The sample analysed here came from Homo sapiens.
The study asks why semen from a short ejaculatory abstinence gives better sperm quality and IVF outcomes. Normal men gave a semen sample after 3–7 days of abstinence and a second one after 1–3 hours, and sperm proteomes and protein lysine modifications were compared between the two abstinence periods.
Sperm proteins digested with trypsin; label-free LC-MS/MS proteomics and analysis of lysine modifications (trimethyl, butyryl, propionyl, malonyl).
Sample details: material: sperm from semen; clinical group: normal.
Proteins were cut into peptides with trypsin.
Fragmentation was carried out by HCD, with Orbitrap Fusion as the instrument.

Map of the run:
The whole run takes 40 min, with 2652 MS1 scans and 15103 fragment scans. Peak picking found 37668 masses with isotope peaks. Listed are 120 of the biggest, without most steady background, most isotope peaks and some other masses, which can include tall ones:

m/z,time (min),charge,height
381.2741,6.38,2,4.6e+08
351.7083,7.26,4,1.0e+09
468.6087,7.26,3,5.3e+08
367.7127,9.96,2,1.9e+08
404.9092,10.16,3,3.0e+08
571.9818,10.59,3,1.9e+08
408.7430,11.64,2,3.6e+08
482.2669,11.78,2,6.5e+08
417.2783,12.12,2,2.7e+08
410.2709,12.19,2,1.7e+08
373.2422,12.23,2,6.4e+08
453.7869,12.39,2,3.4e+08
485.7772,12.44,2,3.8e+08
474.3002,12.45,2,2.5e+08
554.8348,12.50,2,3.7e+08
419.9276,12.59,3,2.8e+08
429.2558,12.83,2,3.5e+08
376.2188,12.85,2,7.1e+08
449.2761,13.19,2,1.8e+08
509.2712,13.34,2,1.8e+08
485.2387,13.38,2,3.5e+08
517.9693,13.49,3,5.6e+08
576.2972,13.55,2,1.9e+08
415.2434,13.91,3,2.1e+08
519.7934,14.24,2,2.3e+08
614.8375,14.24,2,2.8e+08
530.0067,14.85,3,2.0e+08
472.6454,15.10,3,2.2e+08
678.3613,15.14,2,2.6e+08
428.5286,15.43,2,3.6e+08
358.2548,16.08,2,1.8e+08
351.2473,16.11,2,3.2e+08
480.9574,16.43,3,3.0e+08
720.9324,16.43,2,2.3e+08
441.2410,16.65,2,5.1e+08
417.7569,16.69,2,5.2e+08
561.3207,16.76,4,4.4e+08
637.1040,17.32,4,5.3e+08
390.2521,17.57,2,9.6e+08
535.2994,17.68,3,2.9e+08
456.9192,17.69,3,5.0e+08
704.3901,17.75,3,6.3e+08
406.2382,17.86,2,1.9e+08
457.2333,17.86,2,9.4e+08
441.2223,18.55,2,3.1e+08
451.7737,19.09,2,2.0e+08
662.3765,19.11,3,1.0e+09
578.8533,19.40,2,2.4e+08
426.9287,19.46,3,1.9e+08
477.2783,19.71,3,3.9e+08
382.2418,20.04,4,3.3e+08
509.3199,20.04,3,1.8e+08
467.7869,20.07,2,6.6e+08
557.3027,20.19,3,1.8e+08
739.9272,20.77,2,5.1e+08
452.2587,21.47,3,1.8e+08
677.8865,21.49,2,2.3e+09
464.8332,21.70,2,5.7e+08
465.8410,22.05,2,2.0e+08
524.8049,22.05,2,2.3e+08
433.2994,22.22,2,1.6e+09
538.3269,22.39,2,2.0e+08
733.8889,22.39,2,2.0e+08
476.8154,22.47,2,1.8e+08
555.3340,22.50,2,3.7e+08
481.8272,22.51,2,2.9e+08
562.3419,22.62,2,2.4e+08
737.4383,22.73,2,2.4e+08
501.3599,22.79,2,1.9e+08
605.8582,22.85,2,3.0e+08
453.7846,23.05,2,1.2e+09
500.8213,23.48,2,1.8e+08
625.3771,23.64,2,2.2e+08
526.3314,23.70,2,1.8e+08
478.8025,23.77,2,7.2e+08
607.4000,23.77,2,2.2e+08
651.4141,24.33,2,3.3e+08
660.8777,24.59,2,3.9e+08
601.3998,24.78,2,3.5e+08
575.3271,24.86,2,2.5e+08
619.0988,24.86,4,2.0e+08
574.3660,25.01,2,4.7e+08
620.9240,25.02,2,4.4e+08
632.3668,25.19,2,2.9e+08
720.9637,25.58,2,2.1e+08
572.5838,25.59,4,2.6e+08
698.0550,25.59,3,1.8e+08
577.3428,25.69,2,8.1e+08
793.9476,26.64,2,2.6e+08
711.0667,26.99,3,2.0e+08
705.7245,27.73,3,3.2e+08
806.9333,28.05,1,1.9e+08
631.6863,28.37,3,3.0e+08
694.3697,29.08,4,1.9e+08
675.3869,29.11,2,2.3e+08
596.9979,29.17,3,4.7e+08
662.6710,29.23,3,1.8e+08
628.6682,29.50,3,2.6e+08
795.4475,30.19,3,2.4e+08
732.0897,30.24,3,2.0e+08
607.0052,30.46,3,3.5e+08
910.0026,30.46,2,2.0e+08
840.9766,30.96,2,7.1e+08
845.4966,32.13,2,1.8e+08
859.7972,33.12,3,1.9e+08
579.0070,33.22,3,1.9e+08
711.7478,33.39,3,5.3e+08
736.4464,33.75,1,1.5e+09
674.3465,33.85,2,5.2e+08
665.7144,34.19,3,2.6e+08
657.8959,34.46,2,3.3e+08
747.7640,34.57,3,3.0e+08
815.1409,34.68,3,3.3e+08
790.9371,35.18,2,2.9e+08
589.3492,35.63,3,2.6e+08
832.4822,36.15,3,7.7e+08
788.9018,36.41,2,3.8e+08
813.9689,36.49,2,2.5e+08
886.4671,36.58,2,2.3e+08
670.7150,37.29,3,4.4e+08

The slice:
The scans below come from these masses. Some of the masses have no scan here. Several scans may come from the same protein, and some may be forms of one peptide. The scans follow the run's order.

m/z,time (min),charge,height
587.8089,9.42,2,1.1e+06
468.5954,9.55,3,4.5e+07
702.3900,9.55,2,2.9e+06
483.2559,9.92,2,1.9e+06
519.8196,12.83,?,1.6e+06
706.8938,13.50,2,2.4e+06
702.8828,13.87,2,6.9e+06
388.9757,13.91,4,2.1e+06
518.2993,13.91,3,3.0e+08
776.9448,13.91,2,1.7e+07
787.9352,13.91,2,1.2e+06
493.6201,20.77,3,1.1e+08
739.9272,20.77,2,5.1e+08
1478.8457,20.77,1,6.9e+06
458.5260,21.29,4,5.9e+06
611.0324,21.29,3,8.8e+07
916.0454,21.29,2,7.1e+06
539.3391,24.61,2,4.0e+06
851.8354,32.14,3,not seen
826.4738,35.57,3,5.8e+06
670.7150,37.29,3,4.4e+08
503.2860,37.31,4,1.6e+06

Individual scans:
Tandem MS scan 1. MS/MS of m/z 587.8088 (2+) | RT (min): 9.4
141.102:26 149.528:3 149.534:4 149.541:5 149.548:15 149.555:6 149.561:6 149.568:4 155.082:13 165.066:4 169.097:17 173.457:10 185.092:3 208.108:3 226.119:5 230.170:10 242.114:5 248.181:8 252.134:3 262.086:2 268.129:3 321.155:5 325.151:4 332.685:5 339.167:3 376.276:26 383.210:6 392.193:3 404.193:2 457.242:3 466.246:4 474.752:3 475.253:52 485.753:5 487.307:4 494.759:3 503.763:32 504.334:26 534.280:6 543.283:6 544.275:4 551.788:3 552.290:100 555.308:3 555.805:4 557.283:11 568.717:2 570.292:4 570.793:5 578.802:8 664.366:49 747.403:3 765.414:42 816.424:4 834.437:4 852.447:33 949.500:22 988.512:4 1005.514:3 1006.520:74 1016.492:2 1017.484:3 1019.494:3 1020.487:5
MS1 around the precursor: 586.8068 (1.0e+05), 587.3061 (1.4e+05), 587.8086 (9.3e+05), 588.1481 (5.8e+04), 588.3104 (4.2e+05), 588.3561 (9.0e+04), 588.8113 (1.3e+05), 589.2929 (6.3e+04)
Peak labels: y1 376.276, y2 504.334, y3 664.366, y4 765.414, y4^2+ 383.210, y5 852.447, y6 949.500, y6^2+ 475.253, y7 1006.520, y7^2+ 503.763, y8^2+ 552.290, b2 169.097, b3 226.119, y2-NH3 487.307, y4-H2O 747.403, y5-H2O 834.437, y6-H2O^2+ 466.246, y7-H2O 988.512, y7-H2O^2+ 494.759, y8-H2O^2+ 543.283, b3-H2O 208.108, b5-H2O 392.193, a2 141.102, p-H2O^2+ 578.802, internal PG 155.082, internal PS 185.092, internal GPS 242.114, internal PGP 252.134, internal TC[+57.0215] 262.086, internal PGPS 339.167, cleaved tag 230.170
Ranked matches:
#1 APGPSTC[+57.0215]QK[+229.1629]	high, 99%

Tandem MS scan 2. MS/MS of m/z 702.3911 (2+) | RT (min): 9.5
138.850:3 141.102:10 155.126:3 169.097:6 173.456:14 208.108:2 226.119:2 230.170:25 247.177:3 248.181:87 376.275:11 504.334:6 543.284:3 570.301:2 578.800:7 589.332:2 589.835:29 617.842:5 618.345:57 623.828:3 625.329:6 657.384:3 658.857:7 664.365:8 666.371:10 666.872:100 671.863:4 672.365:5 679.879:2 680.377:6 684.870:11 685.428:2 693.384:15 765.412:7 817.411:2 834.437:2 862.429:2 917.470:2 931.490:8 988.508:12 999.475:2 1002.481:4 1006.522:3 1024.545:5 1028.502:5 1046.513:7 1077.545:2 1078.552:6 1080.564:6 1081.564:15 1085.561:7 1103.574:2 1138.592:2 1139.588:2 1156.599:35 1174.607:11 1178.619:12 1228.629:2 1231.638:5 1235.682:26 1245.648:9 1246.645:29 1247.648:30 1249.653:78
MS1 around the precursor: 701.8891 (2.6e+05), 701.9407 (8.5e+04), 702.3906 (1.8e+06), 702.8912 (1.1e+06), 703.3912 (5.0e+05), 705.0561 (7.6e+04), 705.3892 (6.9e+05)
Against scan 1, this peptide measures about 229.16 Da heavier. Shared peaks include scan 1's y1, y2, y3, y4 and y7.
Peak labels: y1 376.275, y2 504.334, y3 664.365, y4 765.412, y7 1006.522, y8 1103.574, b8 1028.502, y5-H2O 834.437, y6-H2O 931.490, y7-H2O 988.508, y8-H2O 1085.561, y8-H2O^2+ 543.284, p-H2O^2+ 693.384, cleaved tag 230.170
Ranked matches:
#1 [+229.1629]-APGPSTC[+57.0215]QK[+229.1629]	fairly high, 90%

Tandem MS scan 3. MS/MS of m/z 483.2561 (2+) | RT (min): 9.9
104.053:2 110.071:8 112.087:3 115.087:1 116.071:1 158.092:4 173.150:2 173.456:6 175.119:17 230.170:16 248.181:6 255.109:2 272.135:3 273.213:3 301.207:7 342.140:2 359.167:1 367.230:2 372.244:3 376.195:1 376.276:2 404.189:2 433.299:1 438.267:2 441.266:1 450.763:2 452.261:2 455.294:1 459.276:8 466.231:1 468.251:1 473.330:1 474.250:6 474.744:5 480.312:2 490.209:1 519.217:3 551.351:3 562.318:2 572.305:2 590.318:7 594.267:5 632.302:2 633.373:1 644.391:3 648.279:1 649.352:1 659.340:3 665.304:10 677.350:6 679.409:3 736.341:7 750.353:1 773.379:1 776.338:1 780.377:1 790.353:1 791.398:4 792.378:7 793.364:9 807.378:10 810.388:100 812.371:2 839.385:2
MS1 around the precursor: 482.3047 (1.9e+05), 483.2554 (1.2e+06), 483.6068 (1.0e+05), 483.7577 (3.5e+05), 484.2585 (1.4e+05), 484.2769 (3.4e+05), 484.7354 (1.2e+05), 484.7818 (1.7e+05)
Peak labels: y1 175.119, y3 376.195, y5 594.267, y6 665.304, b1 301.207, b2 372.244, b3 459.276, b4 590.318, b5 677.350, b6 791.398, y1-NH3 158.092, y2-NH3 272.135, y3-NH3 359.167, y4-NH3 490.209, y6-NH3 648.279, b3-H2O 441.266, b4-H2O 572.305, b5-H2O 659.340, b6-H2O 773.379, a1 273.213, a5 649.352, p-H2O^2+ 474.250, p-NH3^2+ 474.744, immonium M 104.053, immonium R-NH3 112.087, cleaved tag 230.170
Ranked matches:
#1 [+229.1629]-AASMSNR	high, 99%

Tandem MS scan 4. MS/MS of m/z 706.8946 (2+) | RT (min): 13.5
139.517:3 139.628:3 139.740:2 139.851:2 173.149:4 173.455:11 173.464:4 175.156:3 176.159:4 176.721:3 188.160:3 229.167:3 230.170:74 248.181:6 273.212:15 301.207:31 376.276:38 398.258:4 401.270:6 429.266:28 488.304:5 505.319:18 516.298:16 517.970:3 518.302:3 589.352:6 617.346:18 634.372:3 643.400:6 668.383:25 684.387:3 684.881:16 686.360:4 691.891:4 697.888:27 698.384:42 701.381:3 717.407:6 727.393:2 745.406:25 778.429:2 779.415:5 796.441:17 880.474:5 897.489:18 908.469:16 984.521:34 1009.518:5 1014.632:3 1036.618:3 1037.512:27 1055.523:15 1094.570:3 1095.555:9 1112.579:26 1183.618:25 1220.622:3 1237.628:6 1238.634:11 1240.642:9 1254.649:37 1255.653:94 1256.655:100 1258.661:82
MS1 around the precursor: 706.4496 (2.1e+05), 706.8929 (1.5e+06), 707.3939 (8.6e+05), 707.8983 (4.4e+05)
Peak labels: y1 376.276, y2 505.319, y3 668.383, y4 796.441, y5 897.489, y6 984.521, y7 1112.579, b1 301.207, b2 429.266, b3 516.298, b4 617.346, b5 745.406, b6 908.469, b7 1037.512, y4-H2O 778.429, y4-NH3 779.415, y7-H2O 1094.570, y7-NH3 1095.555, b5-H2O 727.393, a1 273.212, a2 401.270, a3 488.304, a4 589.352, a5 717.407, a6 880.474, a7 1009.518, p-H2O^2+ 697.888, p-NH3^2+ 698.384, cleaved tag 230.170
Ranked matches:
#1 [+229.1629]-AQSTQYEK[+229.1629]	high, 99%

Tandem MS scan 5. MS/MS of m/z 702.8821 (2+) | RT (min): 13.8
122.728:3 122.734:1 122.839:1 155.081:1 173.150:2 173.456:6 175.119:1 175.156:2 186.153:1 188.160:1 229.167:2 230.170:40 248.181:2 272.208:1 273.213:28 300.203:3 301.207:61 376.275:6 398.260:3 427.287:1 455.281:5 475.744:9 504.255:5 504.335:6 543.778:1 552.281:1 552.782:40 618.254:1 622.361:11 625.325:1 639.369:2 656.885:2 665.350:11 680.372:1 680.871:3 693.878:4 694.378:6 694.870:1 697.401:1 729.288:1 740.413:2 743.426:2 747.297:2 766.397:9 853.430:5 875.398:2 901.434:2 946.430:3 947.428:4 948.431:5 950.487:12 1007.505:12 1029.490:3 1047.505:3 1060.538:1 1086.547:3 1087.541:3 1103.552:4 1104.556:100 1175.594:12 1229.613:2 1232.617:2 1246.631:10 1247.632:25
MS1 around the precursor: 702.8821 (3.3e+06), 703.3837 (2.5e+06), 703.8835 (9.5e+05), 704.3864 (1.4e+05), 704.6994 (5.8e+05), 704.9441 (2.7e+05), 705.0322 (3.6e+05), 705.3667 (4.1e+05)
Against scan 2, this peptide measures about 0.98 Da heavier. Recurring here: that scan's y1. Moved by the same mass: scan 2's b8 to 1029.490, y3 to 665.350, y4 to 766.397, y7 to 1007.505, y8 to 1104.556.
Peak labels: y1 376.275, y3 665.350, y4 766.397, y5 853.430, y6 950.487, y6^2+ 475.744, y7 1007.505, y7^2+ 504.255, y8 1104.556, y8^2+ 552.782, b1 301.207, b2 398.260, b3 455.281, b5 639.369, b6 740.413, b8 1029.490, y8-H2O 1086.547, y8-H2O^2+ 543.778, a1 273.213, a3 427.287, p-H2O^2+ 693.878, internal PG 155.081, cleaved tag 230.170, p-H2O^2+ isotope 694.378, y8-H2O isotope 1087.541
Ranked matches:
#1 [+229.1629]-APGPSTC[+57.0215]Q[+0.9840]K[+229.1629]	high, 98%

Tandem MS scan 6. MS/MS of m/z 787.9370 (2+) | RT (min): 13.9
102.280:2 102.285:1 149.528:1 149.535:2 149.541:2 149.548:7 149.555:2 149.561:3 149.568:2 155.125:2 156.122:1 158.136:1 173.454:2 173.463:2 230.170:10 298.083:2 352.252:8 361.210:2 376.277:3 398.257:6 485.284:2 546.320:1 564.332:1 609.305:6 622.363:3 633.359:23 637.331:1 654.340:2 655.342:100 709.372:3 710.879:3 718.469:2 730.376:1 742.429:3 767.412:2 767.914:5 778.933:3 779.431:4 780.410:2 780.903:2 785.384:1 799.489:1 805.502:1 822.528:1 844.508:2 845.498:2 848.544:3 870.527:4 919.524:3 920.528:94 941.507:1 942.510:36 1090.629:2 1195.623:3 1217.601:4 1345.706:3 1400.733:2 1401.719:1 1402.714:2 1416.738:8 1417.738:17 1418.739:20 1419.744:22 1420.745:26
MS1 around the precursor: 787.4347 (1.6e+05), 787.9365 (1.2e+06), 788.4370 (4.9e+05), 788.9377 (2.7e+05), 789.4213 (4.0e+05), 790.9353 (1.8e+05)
Peak labels: y1 376.277, y3 633.359, b1 361.210, b2 718.469, b3 805.502, b4 942.510, p-H2O^2+ 778.933, cleaved tag 230.170, p-H2O^2+ isotope 779.431
Ranked matches:
#1 [+229.1629]-MK[+229.1629]SDPC[+57.0215]K[+229.1629], carrying a sodium ion in place of a proton (+21.982 Da) at an undetermined site	low, 40%

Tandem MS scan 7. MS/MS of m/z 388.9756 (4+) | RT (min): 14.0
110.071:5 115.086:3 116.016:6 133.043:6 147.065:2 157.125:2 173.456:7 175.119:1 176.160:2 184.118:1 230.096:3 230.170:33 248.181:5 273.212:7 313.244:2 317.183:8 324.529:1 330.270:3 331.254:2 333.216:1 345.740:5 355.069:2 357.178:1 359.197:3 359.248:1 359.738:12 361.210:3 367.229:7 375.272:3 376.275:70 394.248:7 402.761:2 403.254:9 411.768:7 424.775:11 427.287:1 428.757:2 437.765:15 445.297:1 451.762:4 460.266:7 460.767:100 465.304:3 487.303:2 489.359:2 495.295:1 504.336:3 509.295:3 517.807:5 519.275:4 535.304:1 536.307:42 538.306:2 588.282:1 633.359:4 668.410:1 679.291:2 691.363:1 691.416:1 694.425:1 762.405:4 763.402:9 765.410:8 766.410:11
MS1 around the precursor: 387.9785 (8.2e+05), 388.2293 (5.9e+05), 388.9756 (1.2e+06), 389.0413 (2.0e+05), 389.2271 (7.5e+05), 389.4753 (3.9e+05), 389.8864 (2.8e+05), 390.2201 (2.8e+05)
Peak labels: y1 376.275, y2 536.307, y3 633.359, y3^2+ 317.183, b1 361.210, b2^2+ 359.738, b3^2+ 403.254, b4^2+ 460.767, b5^2+ 509.295, y1-NH3 359.248, y2-NH3 519.275, b3-H2O^2+ 394.248, b4-H2O^2+ 451.762, a1 333.216, internal K[+229.1629]S-H2O 427.287, internal K[+229.1629]S 445.297, immonium C(cam) 133.043, cleaved tag 230.170
Ranked matches:
#1 [+229.1629]-MK[+229.1629]SDPC[+57.0215]K[+229.1629]	high, 99%

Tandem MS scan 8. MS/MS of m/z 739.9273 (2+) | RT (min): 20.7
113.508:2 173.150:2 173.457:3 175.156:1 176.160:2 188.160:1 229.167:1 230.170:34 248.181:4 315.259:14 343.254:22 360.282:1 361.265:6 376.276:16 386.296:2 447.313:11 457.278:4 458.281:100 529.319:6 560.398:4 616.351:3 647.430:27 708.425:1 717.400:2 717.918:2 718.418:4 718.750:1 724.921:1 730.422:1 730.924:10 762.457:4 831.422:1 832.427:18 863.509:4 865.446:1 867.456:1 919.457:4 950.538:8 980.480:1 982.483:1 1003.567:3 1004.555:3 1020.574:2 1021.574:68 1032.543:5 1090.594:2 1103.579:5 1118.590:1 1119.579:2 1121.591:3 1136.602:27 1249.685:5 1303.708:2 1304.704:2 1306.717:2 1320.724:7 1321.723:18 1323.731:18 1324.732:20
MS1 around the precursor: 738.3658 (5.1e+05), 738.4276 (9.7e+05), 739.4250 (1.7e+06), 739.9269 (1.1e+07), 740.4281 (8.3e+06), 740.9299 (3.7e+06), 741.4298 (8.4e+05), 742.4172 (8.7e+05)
Peak labels: y1 376.276, y2 447.313, y3 560.398, y4 647.430, y5 762.457, y6 863.509, y7 950.538, y8 1021.574, y9 1136.602, b1 343.254, b2 458.281, b3 529.319, b4 616.351, b5 717.400, b6 832.427, b7 919.457, b8 1032.543, b9 1103.579, y8-H2O 1003.567, y8-NH3 1004.555, y9-H2O 1118.590, y9-NH3 1119.579, a1 315.259, p-H2O^2+ 730.924, cleaved tag 230.170
Ranked matches:
#1 [+229.1629]-IN[+0.9840]ASTDSLAK[+229.1629]	high, 99%

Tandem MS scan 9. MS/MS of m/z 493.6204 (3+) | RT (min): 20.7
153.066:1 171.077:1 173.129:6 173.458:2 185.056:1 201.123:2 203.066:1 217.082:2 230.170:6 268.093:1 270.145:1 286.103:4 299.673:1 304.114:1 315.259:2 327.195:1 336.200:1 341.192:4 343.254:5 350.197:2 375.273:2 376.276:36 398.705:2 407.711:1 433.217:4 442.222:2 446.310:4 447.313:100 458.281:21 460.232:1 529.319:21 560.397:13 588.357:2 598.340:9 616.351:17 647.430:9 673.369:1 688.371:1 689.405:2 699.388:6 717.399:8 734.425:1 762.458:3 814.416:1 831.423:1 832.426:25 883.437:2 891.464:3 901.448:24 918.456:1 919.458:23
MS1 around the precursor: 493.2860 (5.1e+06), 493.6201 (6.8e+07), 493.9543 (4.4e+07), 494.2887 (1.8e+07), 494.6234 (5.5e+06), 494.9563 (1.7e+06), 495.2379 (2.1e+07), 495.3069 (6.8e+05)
Same neutral mass as scan 8, in a different charge state and at about the same time. Shared peaks include that scan's b5, b6, b7, y1, y2, y3, y4 and y5.
Peak labels: y1 376.276, y2 447.313, y3 560.397, y4 647.430, y5 762.458, b1 343.254, b2 458.281, b3 529.319, b4 616.351, b5 717.399, b6 832.426, b7 919.458, b4-H2O 598.340, b5-H2O 699.388, b6-H2O 814.416, b7-H2O 901.448, a1 315.259, a4 588.357, a5 689.405, a7 891.464, internal SL-CO 173.129, internal DS-H2O 185.056, internal SL 201.123, internal DS 203.066, internal TD 217.082, internal STD-H2O 286.103, internal STD 304.114, cleaved tag 230.170
Ranked matches:
#1 [+229.1629]-IN[+0.9840]ASTDSLAK[+229.1629]	high, 99%

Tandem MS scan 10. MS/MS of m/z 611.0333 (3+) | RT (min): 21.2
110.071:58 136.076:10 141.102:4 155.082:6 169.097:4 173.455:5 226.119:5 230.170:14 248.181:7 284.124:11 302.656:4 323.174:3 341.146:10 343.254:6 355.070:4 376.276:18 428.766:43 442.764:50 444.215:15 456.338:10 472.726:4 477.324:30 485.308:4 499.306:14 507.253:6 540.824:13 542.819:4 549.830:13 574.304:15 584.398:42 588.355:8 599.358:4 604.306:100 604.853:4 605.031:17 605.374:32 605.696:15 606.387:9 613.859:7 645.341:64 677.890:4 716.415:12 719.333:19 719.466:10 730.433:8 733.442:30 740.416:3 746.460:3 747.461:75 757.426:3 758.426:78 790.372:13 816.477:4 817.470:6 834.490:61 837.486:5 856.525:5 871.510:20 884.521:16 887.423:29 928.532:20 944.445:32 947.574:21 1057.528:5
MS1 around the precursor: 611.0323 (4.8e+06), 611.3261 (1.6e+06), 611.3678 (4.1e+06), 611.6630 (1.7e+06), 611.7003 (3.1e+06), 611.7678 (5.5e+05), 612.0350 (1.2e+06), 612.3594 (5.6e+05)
Peak labels: y1 376.276, y2 477.324, y4 733.442, y5 834.490, y6 947.574, y7^2+ 542.819, b1 343.254, b2 456.338, b3 584.398, b4 747.461, b5 884.521, b5^2+ 442.764, b6^2+ 499.306, b7^2+ 549.830, b8^2+ 613.859, b9^2+ 677.890, y3-NH3 588.355, y4-NH3 716.415, y5-H2O 816.477, y5-NH3 817.470, b4-NH3 730.433, b7-H2O^2+ 540.824, b8-H2O^2+ 604.853, a4 719.466, a5 856.525, p-H2O^3+ 605.031, immonium H 110.071, immonium Y 136.076, cleaved tag 230.170
Ranked matches:
#1 [+229.1629]-LIQYHLTQQTK[+229.1629]	high, 99%

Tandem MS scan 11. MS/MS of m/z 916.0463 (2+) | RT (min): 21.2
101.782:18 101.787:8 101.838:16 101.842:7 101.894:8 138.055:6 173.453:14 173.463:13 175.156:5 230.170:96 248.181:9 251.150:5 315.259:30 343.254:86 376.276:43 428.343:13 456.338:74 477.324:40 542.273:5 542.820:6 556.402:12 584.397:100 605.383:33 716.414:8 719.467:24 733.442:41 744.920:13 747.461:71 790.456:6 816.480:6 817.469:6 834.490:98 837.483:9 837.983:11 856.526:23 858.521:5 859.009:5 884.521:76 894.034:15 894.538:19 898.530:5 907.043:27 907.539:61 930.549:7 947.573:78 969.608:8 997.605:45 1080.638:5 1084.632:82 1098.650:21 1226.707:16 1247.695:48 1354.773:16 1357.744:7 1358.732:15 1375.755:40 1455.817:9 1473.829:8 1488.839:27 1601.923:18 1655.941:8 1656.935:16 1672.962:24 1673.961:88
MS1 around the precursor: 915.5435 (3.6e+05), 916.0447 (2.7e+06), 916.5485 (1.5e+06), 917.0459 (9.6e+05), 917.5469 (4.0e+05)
The same neutral mass as scan 10, in a different charge state and at about the same time. Shared peaks include scan 10's b4, b5, y1, y2, y4, y5, y6 and y7^2+.
Peak labels: y1 376.276, y2 477.324, y3 605.383, y4 733.442, y5 834.490, y6 947.573, y7 1084.632, y7^2+ 542.820, y8 1247.695, y9 1375.755, y10 1488.839, y10^2+ 744.920, b1 343.254, b2 456.338, b3 584.397, b4 747.461, b5 884.521, b6 997.605, b7 1098.650, b8 1226.707, b9 1354.773, b10 1455.817, y4-NH3 716.414, y5-H2O 816.480, y5-NH3 817.469, y6-NH3 930.549, y9-H2O 1357.744, y9-NH3 1358.732, b7-H2O 1080.638, a1 315.259, a2 428.343, a3 556.402, a4 719.467, a5 856.526, a6 969.608, p-H2O^2+ 907.043, p-NH3^2+ 907.539, internal HL 251.150, internal IQYH 542.273, cleaved tag 230.170
Ranked matches:
#1 [+229.1629]-LIQYHLTQQTK[+229.1629]	high, 99%

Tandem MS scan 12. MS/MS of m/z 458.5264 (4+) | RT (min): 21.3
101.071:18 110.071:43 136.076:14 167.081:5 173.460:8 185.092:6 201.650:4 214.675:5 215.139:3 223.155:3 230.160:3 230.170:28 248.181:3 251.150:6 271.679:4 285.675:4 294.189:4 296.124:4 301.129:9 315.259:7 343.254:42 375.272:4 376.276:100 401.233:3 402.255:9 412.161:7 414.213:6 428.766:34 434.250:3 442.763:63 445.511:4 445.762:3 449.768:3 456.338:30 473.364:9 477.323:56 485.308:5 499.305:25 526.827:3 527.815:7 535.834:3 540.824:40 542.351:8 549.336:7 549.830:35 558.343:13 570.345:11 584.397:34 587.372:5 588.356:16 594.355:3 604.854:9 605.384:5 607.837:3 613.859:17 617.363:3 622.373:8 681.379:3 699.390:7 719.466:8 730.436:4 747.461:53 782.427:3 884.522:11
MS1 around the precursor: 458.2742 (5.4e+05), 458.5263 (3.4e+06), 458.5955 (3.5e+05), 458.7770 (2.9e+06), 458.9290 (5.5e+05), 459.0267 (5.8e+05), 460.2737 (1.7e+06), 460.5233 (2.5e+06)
Same neutral mass as scan 11, in a different charge state and at about the same time. Shared peaks include scan 11's b1, b2, b3, b4, b5, y1, y2 and y3.
Peak labels: y1 376.276, y2 477.323, y3 605.384, b1 343.254, b2 456.338, b3 584.397, b4 747.461, b5 884.522, b5^2+ 442.763, b6^2+ 499.305, b7^2+ 549.830, b8^2+ 613.859, y2-H2O^2+ 230.160, y3-H2O 587.372, y3-NH3 588.356, y3-H2O^2+ 294.189, b4-NH3 730.436, b5-NH3^2+ 434.250, b7-H2O^2+ 540.824, b8-H2O^2+ 604.854, a1 315.259, a4 719.466, internal LT 215.139, internal HL-CO 223.155, internal HL 251.150, internal YH 301.129, internal YHL 414.213, immonium Q 101.071, immonium H 110.071, immonium Y 136.076, cleaved tag 230.170
Ranked matches:
#1 [+229.1629]-LIQYHLTQQTK[+229.1629]	high, 99%

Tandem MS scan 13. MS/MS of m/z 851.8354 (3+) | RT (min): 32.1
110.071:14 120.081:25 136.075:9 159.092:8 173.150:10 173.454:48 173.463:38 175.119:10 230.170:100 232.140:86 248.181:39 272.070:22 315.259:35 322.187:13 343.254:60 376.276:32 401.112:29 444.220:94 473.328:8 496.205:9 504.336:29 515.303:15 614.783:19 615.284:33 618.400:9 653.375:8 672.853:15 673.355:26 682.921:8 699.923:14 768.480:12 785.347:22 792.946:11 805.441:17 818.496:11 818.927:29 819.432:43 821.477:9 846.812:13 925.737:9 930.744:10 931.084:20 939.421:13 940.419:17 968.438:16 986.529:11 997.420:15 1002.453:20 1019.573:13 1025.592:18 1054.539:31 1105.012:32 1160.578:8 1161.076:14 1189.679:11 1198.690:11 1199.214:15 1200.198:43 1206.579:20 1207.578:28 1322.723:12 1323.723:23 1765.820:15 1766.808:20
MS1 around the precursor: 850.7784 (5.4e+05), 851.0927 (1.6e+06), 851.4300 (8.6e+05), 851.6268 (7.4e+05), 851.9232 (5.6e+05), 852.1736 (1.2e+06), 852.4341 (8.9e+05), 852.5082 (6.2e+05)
Peak labels: y1 376.276, y2 504.336, y4 805.441, y6 1019.573, y8 1189.679, b3 515.303, b7^2+ 618.400, b8^2+ 682.921, b11^2+ 818.496, b14^2+ 1025.592, immonium H 110.071, immonium W 159.092, cleaved tag 230.170
Ranked matches:
#1 [+229.1629]-VGEHILK[+229.1629]EGLTIWN[+0.9840]QK[+229.1629]	medium, 80%

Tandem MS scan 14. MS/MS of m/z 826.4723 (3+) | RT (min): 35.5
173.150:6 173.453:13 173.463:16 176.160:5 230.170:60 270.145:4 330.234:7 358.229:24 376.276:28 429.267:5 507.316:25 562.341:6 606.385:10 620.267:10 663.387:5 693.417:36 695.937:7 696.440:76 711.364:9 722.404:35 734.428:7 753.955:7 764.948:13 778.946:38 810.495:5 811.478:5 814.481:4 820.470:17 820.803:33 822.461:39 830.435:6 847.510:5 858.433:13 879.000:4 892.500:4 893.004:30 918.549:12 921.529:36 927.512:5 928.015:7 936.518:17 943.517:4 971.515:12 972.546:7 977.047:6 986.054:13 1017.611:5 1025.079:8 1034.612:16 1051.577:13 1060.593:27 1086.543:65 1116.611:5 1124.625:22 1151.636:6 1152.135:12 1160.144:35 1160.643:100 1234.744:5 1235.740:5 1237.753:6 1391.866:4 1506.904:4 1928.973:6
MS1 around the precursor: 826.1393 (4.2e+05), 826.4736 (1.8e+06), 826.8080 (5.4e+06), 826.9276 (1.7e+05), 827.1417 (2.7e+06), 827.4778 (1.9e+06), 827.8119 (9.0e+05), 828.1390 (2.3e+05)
Peak labels: y1 376.276, y2 507.316, y3 606.385, y4 693.417, y5 822.461, y6 921.529, y7 1034.612, y8 1391.866, y8^2+ 696.440, y9 1506.904, y9^2+ 753.955, y10^2+ 810.495, y14^2+ 1025.079, y15^2+ 1060.593, b1 358.229, b2 429.267, b5 711.364, b6 858.433, b7 971.515, b8 1086.543, b9^2+ 722.404, b10^2+ 778.946, b12^2+ 893.004, b13^2+ 936.518, b14^2+ 986.054, b15^2+ 1051.577, b13-H2O^2+ 927.512, b14-H2O^2+ 977.047, a1 330.234, a6 830.435, a7 943.517, p-H2O^3+ 820.470, p-NH3^3+ 820.803, cleaved tag 230.170, b13-H2O^2+ isotope 928.015
Ranked matches:
#1 [+229.1629]-QANGQ[-17.0265]FIDK[+229.1629]LVESVMK[+229.1629]	low, 45%
#2 [+229.1629]-QAN[-17.0265]GQFIDK[+229.1629]LVESVMK[+229.1629]	very low, 30%

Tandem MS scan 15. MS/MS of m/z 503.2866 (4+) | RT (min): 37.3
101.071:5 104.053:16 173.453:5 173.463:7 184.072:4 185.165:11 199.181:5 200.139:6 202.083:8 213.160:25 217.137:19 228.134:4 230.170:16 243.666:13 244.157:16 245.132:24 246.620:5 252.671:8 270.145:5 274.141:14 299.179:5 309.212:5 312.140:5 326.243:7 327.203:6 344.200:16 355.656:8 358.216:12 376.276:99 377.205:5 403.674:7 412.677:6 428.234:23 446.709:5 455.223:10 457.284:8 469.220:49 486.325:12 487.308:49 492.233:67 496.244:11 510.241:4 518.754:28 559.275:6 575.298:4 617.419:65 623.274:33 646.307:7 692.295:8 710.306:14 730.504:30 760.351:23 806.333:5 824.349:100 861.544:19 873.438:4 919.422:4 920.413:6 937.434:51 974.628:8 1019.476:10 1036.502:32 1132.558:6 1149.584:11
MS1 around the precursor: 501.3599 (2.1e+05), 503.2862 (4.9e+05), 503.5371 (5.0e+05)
Peak labels: y1 376.276, y2^2+ 252.671, y3 617.419, y3^2+ 309.212, y4 730.504, y5 861.544, y6 974.628, b1 377.205, b2 492.233, b3 623.274, b4 710.306, b5 824.349, b6 937.434, b7 1036.502, b8 1149.584, y2-H2O 486.325, y2-NH3 487.308, y2-NH3^2+ 244.157, b2-CH4SO 428.234, b3-CH4SO 559.275, b4-CH4SO 646.307, b4-H2O 692.295, b5-CH4SO 760.351, b5-H2O 806.333, b6-CH4SO 873.438, b6-H2O 919.422, b6-NH3 920.413, b7-NH3 1019.476, b8-NH3 1132.558, internal SN-H2O 184.072, internal IV-CO 185.165, internal NI-CO 200.139, internal SN 202.083, internal IV 213.160, internal LM-CO 217.137, internal NI 228.134, internal LM 245.132, internal IVL 326.243, internal NIV 327.203, internal VLM 344.200, internal LML 358.216, internal IVLM 457.284, immonium Q 101.071, immonium M 104.053, cleaved tag 230.170
Ranked matches:
#1 [+229.1629]-M[+15.9949]DMSNIVLMLIQK[+229.1629]	high, 99%

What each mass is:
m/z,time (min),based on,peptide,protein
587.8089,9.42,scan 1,APGPSTC[+57.0215]QK[+229.1629],AKAP4
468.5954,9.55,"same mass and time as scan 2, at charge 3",[+229.1629]-APGPSTC[+57.0215]QK[+229.1629],AKAP4
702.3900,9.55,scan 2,[+229.1629]-APGPSTC[+57.0215]QK[+229.1629],AKAP4
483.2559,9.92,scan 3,[+229.1629]-AASMSNR,AKAP4
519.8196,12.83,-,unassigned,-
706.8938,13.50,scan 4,[+229.1629]-AQSTQYEK[+229.1629],AKAP4
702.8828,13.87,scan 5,[+229.1629]-APGPSTC[+57.0215]Q[+0.9840]K[+229.1629],AKAP4
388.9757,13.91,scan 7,[+229.1629]-MK[+229.1629]SDPC[+57.0215]K[+229.1629],AKAP4
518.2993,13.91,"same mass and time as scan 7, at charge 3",[+229.1629]-MK[+229.1629]SDPC[+57.0215]K[+229.1629],AKAP4
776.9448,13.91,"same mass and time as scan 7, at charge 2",[+229.1629]-MK[+229.1629]SDPC[+57.0215]K[+229.1629],AKAP4
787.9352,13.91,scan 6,"[+229.1629]-MK[+229.1629]SDPC[+57.0215]K[+229.1629] plus a sodium ion in place of a proton (+21.982 Da), site not determined (only a guess)","AKAP4, if the peptide is right"
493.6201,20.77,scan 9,[+229.1629]-IN[+0.9840]ASTDSLAK[+229.1629],AKAP4
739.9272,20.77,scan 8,[+229.1629]-IN[+0.9840]ASTDSLAK[+229.1629],AKAP4
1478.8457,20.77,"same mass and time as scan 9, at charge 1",[+229.1629]-IN[+0.9840]ASTDSLAK[+229.1629],AKAP4
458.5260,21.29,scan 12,[+229.1629]-LIQYHLTQQTK[+229.1629],AKAP4
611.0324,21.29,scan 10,[+229.1629]-LIQYHLTQQTK[+229.1629],AKAP4
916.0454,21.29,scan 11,[+229.1629]-LIQYHLTQQTK[+229.1629],AKAP4
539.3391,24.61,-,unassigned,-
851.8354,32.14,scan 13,[+229.1629]-VGEHILK[+229.1629]EGLTIWN[+0.9840]QK[+229.1629] (uncertain),"AKAP4, if the peptide is right"
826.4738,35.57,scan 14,[+229.1629]-QANGQ[-17.0265]FIDK[+229.1629]LVESVMK[+229.1629] (only a guess),"AKAP4, if the peptide is right"
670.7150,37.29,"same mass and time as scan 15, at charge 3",[+229.1629]-M[+15.9949]DMSNIVLMLIQK[+229.1629],AKAP4
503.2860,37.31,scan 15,[+229.1629]-M[+15.9949]DMSNIVLMLIQK[+229.1629],AKAP4

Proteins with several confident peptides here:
- Scans 1, 2, 3, 4, 5, 7, 8, 9, 10, 11, 12 and 15: 7 peptides of A-kinase anchor protein 4 (AKAP4, Q5JQC9). These scans cover residues 482-488, 533-542, 551-561, 579-586, 606-614, 624-636 and 663-669 of its 854 residues. Scans 6, 13 and 14 may belong here too.